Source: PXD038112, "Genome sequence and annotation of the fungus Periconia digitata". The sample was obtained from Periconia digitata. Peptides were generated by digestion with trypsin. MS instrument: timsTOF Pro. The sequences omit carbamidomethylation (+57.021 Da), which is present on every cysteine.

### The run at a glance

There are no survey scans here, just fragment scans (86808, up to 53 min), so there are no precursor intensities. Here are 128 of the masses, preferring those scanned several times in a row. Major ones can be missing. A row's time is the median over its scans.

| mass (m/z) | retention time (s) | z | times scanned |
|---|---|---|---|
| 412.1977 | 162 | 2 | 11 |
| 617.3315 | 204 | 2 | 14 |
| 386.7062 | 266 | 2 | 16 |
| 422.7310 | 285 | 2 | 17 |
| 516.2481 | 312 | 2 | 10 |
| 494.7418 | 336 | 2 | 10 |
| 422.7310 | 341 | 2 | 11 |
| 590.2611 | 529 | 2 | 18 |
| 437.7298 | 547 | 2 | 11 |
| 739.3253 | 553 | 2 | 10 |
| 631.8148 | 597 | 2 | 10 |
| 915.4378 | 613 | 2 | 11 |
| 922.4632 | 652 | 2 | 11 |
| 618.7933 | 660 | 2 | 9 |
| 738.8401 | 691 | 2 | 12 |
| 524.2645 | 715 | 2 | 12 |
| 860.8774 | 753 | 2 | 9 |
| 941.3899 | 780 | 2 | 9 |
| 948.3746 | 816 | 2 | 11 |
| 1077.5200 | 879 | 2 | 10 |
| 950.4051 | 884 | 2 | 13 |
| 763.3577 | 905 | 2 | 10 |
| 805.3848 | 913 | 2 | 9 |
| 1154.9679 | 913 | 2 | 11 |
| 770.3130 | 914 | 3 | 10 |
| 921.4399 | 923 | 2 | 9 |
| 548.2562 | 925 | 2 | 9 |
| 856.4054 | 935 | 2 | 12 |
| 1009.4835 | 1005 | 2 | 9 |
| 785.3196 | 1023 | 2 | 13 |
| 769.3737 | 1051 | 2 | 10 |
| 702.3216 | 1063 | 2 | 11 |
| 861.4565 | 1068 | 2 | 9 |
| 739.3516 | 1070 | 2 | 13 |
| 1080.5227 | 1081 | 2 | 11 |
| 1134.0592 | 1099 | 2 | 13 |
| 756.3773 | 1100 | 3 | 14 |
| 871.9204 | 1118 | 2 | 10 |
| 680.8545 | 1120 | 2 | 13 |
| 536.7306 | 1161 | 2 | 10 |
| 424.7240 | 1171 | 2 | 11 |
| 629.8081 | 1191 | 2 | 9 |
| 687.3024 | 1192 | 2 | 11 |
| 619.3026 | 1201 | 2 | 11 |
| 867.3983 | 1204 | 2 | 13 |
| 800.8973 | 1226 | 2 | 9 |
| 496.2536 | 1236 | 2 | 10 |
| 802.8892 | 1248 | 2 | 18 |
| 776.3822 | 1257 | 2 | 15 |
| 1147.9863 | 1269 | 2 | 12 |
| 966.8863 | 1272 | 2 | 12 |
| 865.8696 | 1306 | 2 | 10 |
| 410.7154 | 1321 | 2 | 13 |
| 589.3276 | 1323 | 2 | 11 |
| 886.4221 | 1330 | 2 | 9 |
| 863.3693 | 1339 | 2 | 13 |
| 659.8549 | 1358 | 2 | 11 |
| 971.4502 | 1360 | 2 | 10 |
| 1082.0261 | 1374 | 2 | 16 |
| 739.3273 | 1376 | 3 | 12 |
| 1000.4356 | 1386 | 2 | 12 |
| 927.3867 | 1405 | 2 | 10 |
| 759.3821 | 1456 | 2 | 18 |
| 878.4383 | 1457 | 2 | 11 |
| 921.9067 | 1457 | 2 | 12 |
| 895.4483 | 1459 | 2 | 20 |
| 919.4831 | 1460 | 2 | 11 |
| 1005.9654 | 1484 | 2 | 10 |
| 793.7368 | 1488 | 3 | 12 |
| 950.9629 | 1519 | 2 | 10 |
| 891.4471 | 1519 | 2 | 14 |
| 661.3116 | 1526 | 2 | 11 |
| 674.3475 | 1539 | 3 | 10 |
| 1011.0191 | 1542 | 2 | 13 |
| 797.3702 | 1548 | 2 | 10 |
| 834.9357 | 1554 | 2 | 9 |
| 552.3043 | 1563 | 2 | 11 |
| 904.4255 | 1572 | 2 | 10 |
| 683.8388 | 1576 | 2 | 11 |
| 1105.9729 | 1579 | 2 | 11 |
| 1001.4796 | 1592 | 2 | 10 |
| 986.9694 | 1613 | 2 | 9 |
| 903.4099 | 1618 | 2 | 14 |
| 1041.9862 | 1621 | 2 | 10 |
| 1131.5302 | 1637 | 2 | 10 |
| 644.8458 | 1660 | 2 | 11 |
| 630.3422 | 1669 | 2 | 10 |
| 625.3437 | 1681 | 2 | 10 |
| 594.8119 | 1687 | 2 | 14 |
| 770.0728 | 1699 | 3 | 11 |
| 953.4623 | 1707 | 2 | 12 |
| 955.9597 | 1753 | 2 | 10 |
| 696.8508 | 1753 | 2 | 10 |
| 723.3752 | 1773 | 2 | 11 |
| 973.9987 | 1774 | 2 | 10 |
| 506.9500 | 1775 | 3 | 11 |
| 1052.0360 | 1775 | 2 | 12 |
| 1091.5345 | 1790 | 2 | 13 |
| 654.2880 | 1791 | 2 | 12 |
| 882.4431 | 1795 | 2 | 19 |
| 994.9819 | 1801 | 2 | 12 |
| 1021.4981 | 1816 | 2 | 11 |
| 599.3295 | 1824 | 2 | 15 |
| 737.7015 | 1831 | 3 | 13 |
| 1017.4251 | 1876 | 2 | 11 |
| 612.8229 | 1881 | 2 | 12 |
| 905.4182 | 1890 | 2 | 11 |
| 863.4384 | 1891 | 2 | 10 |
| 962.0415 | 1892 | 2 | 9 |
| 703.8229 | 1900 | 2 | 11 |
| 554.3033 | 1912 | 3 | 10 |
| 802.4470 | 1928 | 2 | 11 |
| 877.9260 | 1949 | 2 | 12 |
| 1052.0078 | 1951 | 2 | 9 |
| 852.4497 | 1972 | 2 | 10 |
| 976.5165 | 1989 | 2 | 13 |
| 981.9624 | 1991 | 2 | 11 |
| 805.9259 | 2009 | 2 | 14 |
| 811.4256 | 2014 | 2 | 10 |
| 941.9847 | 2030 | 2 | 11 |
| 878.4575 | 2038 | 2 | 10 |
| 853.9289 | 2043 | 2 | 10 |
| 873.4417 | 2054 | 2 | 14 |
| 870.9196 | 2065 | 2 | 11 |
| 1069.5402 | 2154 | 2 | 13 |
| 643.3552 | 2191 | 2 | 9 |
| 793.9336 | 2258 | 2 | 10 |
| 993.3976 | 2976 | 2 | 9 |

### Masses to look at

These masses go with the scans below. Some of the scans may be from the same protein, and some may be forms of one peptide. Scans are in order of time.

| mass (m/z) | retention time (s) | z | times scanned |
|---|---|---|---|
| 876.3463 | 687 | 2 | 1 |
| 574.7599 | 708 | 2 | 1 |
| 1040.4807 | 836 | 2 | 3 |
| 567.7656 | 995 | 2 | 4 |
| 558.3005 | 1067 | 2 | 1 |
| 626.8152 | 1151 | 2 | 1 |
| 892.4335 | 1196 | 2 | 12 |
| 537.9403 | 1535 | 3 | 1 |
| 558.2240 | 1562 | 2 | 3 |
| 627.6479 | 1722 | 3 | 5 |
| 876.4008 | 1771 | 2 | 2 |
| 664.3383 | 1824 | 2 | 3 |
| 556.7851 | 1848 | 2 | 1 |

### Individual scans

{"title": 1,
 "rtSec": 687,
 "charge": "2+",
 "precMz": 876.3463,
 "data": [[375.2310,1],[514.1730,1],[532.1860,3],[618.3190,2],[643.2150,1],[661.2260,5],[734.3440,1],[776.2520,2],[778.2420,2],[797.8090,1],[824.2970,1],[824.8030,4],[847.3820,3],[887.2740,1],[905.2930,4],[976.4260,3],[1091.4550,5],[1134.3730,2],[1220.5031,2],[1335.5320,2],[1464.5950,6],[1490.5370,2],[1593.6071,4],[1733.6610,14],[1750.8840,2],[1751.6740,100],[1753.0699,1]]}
Proposed peptide: SAEEDEDENDGGELSR [99%]
Protein: Uncharacterized protein (PDIGIT_LOCUS14807, A0A9W4UUX8)
Interpreted peaks:
| m/z | ion |
|---|---|
| 375.2310 | y3 |
| 618.3190 | y6 |
| 847.3820 | y8 |
| 976.4260 | y9 |
| 1091.4550 | y10 |
| 1220.5031 | y11 |
| 1335.5320 | y12 |
| 1593.6071 | y14 |
| 532.1860 | b5 |
| 661.2260 | b6 |
| 776.2520 | b7 |
| 905.2930 | b8 |
| 1134.3730 | b10 |
| 1490.5370 | b14 |
| 514.1730 | b5-18 |
| 643.2150 | b6-18 |
| 887.2740 | b8-18 |
| 1751.6740 | precursor |

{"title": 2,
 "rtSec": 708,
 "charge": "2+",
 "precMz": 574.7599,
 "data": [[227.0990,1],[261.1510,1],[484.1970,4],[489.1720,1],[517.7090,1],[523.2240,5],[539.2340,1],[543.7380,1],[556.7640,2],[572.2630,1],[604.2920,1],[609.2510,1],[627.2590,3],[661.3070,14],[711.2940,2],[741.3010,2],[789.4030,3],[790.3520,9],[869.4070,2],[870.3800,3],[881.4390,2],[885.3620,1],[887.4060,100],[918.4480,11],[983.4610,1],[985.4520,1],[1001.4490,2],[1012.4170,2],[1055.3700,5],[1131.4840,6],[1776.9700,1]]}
Proposed peptide: FNPEGDEVNK [99%]
Protein: Bromodomain-containing protein (PDIGIT_LOCUS1514, A0A9W4U306)
Interpreted peaks:
| m/z | ion |
|---|---|
| 261.1510 | y2 |
| 604.2920 | y5 |
| 661.3070 | y6 |
| 790.3520 | y7 |
| 887.4060 | y8 |
| 1001.4490 | y9 |
| 869.4070 | y8-18 |
| 870.3800 | y8-17 |
| 227.0990 | internal PE |
| 627.2590 | internal PEGDEV |

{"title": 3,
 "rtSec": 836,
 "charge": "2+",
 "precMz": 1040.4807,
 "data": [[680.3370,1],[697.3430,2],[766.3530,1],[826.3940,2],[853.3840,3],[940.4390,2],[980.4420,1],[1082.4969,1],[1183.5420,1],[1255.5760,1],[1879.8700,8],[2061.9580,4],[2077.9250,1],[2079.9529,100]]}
Proposed peptide: EAPIQSAEATTQSSSESTQK [90%]
Protein: Bromodomain-containing protein (PDIGIT_LOCUS1514, A0A9W4U306)
Interpreted peaks:
| m/z | ion |
|---|---|
| 766.3530 | y7 |
| 853.3840 | y8 |
| 1082.4969 | y10 |
| 1183.5420 | y11 |
| 1879.8700 | y18 |
| 940.4390 | y18^2 |
| 697.3430 | b7 |
| 826.3940 | b8 |
| 680.3370 | b7-17 |
| 2079.9529 | precursor |

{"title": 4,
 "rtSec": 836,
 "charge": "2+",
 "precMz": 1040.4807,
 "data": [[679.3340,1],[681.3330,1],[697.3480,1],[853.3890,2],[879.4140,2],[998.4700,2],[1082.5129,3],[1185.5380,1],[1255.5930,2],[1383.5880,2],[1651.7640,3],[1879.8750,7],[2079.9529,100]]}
Same precursor as scan 3 and at about the same time. Recurring here: that scan's b7, y8, y10 and y18.
Proposed peptide: EAPIQSAEATTQSSSESTQK [90%]
Protein: Bromodomain-containing protein (PDIGIT_LOCUS1514, A0A9W4U306)
Interpreted peaks:
| m/z | ion |
|---|---|
| 679.3340 | y6 |
| 853.3890 | y8 |
| 1082.5129 | y10 |
| 1879.8750 | y18 |
| 697.3480 | b7 |
| 998.4700 | b10 |
| 1651.7640 | y16-18 |
| 879.4140 | b9-18 |
| 2079.9529 | precursor |

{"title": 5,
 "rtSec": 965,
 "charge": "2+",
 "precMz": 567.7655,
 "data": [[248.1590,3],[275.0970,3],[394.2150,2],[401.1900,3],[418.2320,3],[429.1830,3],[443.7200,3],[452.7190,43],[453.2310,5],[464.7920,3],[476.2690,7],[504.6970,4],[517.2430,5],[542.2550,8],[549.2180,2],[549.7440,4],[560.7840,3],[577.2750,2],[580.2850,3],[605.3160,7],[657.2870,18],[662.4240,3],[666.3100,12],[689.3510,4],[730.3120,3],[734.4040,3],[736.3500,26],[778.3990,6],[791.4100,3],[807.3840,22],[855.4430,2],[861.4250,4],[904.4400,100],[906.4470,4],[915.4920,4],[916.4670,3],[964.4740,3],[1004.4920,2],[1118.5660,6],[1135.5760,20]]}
Proposed peptide: TEPAMEIDTK [99%]
Protein: Bromodomain-containing protein (PDIGIT_LOCUS1514, A0A9W4U306)
Interpreted peaks:
| m/z | ion |
|---|---|
| 248.1590 | y2 |
| 476.2690 | y4 |
| 605.3160 | y5 |
| 736.3500 | y6 |
| 807.3840 | y7 |
| 904.4400 | y8 |
| 452.7190 | y8^2 |
| 517.2430 | y9^2 |
| 443.7200 | y8-18^2 |
| 657.2870 | internal PAMEID |

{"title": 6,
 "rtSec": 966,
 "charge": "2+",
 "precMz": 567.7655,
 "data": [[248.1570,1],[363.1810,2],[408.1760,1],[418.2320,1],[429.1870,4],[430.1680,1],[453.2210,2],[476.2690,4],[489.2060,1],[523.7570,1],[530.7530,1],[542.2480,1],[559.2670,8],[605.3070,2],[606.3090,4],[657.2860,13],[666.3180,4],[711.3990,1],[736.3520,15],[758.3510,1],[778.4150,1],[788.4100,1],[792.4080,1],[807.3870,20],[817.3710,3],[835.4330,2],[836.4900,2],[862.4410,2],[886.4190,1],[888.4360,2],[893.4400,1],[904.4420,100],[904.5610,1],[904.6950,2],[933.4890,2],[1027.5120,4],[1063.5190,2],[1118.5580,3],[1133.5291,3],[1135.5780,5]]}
The same precursor as scan 5 and at about the same time. Recurring here: scan 5's y2, y4, y5, y6, y7 and y8.
Proposed peptide: TEPAMEIDTK [99%]
Protein: Bromodomain-containing protein (PDIGIT_LOCUS1514, A0A9W4U306)
Interpreted peaks:
| m/z | ion |
|---|---|
| 248.1570 | y2 |
| 363.1810 | y3 |
| 476.2690 | y4 |
| 605.3070 | y5 |
| 736.3520 | y6 |
| 807.3870 | y7 |
| 904.4420 | y8 |
| 886.4190 | y8-18 |
| 657.2860 | internal PAMEID |

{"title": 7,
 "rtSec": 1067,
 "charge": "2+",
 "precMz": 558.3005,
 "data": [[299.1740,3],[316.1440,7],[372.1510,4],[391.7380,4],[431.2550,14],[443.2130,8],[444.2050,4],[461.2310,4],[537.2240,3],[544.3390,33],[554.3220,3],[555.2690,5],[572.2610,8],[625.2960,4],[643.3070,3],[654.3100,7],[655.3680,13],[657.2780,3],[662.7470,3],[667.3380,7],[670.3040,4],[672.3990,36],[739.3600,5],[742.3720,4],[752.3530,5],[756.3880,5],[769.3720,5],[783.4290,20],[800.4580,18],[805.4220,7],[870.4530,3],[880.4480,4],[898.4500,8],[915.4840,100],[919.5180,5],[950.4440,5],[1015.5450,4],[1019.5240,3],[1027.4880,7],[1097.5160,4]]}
Proposed peptide: SLDQQIANVK [99%]
Protein: AB hydrolase-1 domain-containing protein (PDIGIT_LOCUS6182, A0A9W4UDY9)
Interpreted peaks:
| m/z | ion |
|---|---|
| 431.2550 | y4 |
| 544.3390 | y5 |
| 672.3990 | y6 |
| 800.4580 | y7 |
| 915.4840 | y8 |
| 316.1440 | b3 |
| 444.2050 | b4 |
| 572.2610 | b5 |
| 756.3880 | b7 |
| 655.3680 | y6-17 |
| 783.4290 | y7-17 |
| 898.4500 | y8-17 |
| 667.3380 | b6-18 |
| 739.3600 | b7-17 |
| 372.1510 | internal DQQ |

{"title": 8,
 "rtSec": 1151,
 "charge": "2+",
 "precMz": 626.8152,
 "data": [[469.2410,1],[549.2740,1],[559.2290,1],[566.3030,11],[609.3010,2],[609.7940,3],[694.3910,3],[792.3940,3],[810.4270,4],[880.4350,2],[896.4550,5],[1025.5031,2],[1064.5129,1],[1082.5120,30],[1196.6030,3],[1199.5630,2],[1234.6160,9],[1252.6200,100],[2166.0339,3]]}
Proposed peptide: GIGESDKPFFR [99%]
Protein: AB hydrolase-1 domain-containing protein (PDIGIT_LOCUS6182, A0A9W4UDY9)
Interpreted peaks:
| m/z | ion |
|---|---|
| 566.3030 | y4 |
| 694.3910 | y5 |
| 896.4550 | y7 |
| 1025.5031 | y8 |
| 1082.5120 | y9 |
| 559.2290 | b6 |
| 549.2740 | y4-17 |
| 792.3940 | y6-17 |
| 1064.5129 | y9-18 |
| 1252.6200 | precursor |

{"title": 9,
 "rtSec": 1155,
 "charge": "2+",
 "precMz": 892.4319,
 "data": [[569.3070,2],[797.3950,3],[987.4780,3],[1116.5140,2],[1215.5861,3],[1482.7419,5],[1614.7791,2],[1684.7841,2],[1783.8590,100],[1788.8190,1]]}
Proposed peptide: VPETQLEPVSDAQDQK [60%]
Protein: Bromodomain-containing protein (PDIGIT_LOCUS1514, A0A9W4U306), if the peptide is right
Interpreted peaks:
| m/z | ion |
|---|---|
| 987.4780 | y9 |
| 1116.5140 | y10 |
| 1684.7841 | y15 |
| 797.3950 | b7 |

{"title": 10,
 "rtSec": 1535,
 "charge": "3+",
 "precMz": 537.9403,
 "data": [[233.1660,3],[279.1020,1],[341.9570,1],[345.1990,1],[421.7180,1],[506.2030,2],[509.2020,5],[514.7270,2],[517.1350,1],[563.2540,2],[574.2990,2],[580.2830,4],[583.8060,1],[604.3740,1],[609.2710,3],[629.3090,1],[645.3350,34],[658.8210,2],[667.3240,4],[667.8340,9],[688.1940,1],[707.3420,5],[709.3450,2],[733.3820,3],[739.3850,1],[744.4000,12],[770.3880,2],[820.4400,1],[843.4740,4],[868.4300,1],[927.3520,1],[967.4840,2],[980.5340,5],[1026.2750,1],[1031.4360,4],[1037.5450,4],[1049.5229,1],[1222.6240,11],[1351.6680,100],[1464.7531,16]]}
Proposed peptide: FIEGQGHVVPIEMR [99%]
Protein: AB hydrolase-1 domain-containing protein (PDIGIT_LOCUS6182, A0A9W4UDY9)
Interpreted peaks:
| m/z | ion |
|---|---|
| 645.3350 | y5 |
| 744.4000 | y6 |
| 843.4740 | y7 |
| 980.5340 | y8 |
| 1037.5450 | y9 |
| 1222.6240 | y11 |
| 1351.6680 | y12 |
| 1464.7531 | y13 |
| 868.4300 | b8 |
| 967.4840 | b9 |
| 574.2990 | y10-18^2 |
| 667.3240 | y12-18^2 |
| 667.8340 | y12-17^2 |
| 233.1660 | a2 |

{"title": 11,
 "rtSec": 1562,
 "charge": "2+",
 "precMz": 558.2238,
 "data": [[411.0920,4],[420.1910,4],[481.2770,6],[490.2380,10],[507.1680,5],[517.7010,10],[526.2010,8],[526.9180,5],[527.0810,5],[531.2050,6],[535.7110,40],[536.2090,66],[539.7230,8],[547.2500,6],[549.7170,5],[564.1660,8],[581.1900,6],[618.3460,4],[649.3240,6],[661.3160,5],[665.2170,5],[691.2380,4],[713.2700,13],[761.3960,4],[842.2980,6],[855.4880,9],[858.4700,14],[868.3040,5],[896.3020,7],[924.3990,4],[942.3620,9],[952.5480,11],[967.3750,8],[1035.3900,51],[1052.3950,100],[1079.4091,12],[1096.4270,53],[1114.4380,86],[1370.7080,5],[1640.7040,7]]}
Proposed peptide: unidentified

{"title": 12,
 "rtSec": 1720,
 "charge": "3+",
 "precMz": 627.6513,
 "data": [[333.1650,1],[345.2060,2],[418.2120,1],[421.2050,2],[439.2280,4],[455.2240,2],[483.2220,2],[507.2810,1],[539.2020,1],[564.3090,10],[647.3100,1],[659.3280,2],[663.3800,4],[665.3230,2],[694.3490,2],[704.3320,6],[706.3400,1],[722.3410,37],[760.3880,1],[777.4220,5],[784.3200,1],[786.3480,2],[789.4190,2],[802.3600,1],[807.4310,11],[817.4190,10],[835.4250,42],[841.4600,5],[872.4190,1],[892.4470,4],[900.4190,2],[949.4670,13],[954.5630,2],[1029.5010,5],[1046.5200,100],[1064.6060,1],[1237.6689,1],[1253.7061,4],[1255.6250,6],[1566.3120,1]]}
Proposed peptide: unknown

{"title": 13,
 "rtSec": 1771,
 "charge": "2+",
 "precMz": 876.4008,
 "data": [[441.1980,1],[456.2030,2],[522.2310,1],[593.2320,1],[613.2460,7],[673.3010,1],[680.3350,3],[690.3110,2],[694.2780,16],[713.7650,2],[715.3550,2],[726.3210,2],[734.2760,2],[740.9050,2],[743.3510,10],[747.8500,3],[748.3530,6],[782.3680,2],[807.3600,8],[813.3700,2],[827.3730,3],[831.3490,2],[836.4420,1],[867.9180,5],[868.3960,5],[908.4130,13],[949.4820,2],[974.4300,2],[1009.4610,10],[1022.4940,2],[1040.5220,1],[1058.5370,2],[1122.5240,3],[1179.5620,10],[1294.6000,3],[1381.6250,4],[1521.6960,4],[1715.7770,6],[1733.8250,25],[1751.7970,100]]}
Proposed peptide: QEISDGITTLGDTDMR [99%]
Protein: Bromodomain-containing protein (PDIGIT_LOCUS1514, A0A9W4U306)
Interpreted peaks:
| m/z | ion |
|---|---|
| 522.2310 | y4 |
| 694.2780 | y6 |
| 807.3600 | y7 |
| 908.4130 | y8 |
| 1009.4610 | y9 |
| 1122.5240 | y10 |
| 1179.5620 | y11 |
| 1294.6000 | y12 |
| 1381.6250 | y13 |
| 747.8500 | y14^2 |
| 743.3510 | b7 |
| 1058.5370 | b10 |
| 441.1980 | b4-17 |
| 613.2460 | b6-17 |
| 726.3210 | b7-17 |
| 827.3730 | b8-17 |
| 1040.5220 | b10-18 |
| 715.3550 | a7 |
| 1751.7970 | precursor |

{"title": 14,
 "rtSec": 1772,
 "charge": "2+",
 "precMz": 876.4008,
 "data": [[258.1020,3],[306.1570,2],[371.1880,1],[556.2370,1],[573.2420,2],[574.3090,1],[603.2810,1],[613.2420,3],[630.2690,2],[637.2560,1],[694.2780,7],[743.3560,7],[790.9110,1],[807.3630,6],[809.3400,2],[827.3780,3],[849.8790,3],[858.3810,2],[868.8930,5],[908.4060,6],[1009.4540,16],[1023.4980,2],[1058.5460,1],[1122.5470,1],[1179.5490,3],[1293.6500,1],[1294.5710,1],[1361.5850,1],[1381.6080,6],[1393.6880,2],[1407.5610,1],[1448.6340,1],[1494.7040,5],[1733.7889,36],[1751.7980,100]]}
The same precursor as scan 13 and at about the same time. Recurring here: that scan's b10, y6, y7, y8, y9, y10, y11 and y13.
Proposed peptide: QEISDGITTLGDTDMR [99%]
Protein: Bromodomain-containing protein (PDIGIT_LOCUS1514, A0A9W4U306)
Interpreted peaks:
| m/z | ion |
|---|---|
| 306.1570 | y2 |
| 637.2560 | y5 |
| 694.2780 | y6 |
| 807.3630 | y7 |
| 908.4060 | y8 |
| 1009.4540 | y9 |
| 1122.5470 | y10 |
| 1179.5490 | y11 |
| 1294.5710 | y12 |
| 1381.6080 | y13 |
| 1494.7040 | y14 |
| 258.1020 | b2 |
| 371.1880 | b3 |
| 573.2420 | b5 |
| 630.2690 | b6 |
| 743.3560 | b7 |
| 1058.5460 | b10 |
| 613.2420 | b6-17 |
| 827.3780 | b8-17 |
| 1751.7980 | precursor |

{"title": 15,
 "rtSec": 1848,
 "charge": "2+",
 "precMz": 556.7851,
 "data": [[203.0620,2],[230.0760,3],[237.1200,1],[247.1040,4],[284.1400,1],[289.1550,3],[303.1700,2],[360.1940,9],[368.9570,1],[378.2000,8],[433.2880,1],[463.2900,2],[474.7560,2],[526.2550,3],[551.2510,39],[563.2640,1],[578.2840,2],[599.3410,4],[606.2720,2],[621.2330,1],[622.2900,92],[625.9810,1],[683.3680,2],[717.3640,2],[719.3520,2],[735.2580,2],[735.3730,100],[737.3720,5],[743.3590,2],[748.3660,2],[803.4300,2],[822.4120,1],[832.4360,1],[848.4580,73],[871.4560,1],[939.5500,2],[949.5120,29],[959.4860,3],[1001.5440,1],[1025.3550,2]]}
Proposed peptide: YTLLAFDNR [99%]
Protein: AB hydrolase-1 domain-containing protein (PDIGIT_LOCUS6182, A0A9W4UDY9)
Interpreted peaks:
| m/z | ion |
|---|---|
| 551.2510 | y4 |
| 622.2900 | y5 |
| 735.3730 | y6 |
| 848.4580 | y7 |
| 949.5120 | y8 |
| 378.2000 | b3 |
| 717.3640 | y6-18 |
| 247.1040 | b2-18 |
| 237.1200 | a2 |
| 230.0760 | internal DN |

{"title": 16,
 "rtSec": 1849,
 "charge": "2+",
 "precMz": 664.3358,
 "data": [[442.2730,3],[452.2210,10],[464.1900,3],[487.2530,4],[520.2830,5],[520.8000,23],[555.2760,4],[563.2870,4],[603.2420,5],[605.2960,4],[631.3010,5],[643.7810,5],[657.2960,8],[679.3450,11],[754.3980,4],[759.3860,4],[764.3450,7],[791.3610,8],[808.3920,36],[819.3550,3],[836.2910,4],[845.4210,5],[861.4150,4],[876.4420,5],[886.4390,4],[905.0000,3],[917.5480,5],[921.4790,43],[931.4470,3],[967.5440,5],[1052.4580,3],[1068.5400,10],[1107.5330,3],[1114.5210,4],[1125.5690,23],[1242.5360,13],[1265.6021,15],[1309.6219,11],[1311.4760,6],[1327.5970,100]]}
Proposed peptide: TTGFLENLYNR [99%]
Protein: AB hydrolase-1 domain-containing protein (PDIGIT_LOCUS6182, A0A9W4UDY9)
Interpreted peaks:
| m/z | ion |
|---|---|
| 452.2210 | y3 |
| 679.3450 | y5 |
| 808.3920 | y6 |
| 921.4790 | y7 |
| 1068.5400 | y8 |
| 1125.5690 | y9 |
| 563.2870 | y9^2 |
| 520.2830 | b5 |
| 876.4420 | b8 |
| 791.3610 | y6-17 |
| 605.2960 | y10-17^2 |
| 631.3010 | b6-18 |

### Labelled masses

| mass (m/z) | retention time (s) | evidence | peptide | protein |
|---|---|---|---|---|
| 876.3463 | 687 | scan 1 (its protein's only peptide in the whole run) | SAEEDEDENDGGELSR | Uncharacterized protein (A0A9W4UUX8) (rests on one peptide) |
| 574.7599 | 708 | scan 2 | FNPEGDEVNK | Bromodomain-containing protein (A0A9W4U306) |
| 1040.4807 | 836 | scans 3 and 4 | EAPIQSAEATTQSSSESTQK | Bromodomain-containing protein (A0A9W4U306) |
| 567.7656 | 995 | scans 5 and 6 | TEPAMEIDTK | Bromodomain-containing protein (A0A9W4U306) |
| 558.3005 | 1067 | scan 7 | SLDQQIANVK | AB hydrolase-1 domain-containing protein (A0A9W4UDY9) |
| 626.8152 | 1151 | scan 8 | GIGESDKPFFR | AB hydrolase-1 domain-containing protein (A0A9W4UDY9) |
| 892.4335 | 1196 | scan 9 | VPETQLEPVSDAQDQK (uncertain) | Bromodomain-containing protein (A0A9W4U306), if the peptide is right |
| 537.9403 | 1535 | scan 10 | FIEGQGHVVPIEMR | AB hydrolase-1 domain-containing protein (A0A9W4UDY9) |
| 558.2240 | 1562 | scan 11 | unlabelled | - |
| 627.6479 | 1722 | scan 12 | unlabelled | - |
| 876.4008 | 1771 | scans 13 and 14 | QEISDGITTLGDTDMR | Bromodomain-containing protein (A0A9W4U306) |
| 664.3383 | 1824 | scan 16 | TTGFLENLYNR | AB hydrolase-1 domain-containing protein (A0A9W4UDY9) |
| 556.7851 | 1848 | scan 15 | YTLLAFDNR | AB hydrolase-1 domain-containing protein (A0A9W4UDY9) |

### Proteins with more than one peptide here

- Scans 2, 3, 4, 5, 6, 13 and 14: 4 peptides of Bromodomain-containing protein (PDIGIT_LOCUS1514, A0A9W4U306). These scans cover residues 91-110, 205-214, 546-555 and 685-700 of its 826 residues. Scan 9 may belong here too.
- Scans 7, 8, 10, 15 and 16: 5 peptides of AB hydrolase-1 domain-containing protein (PDIGIT_LOCUS6182, A0A9W4UDY9). These scans cover residues 253-272, 335-345, 353-362 and 493-506 of its 529 residues.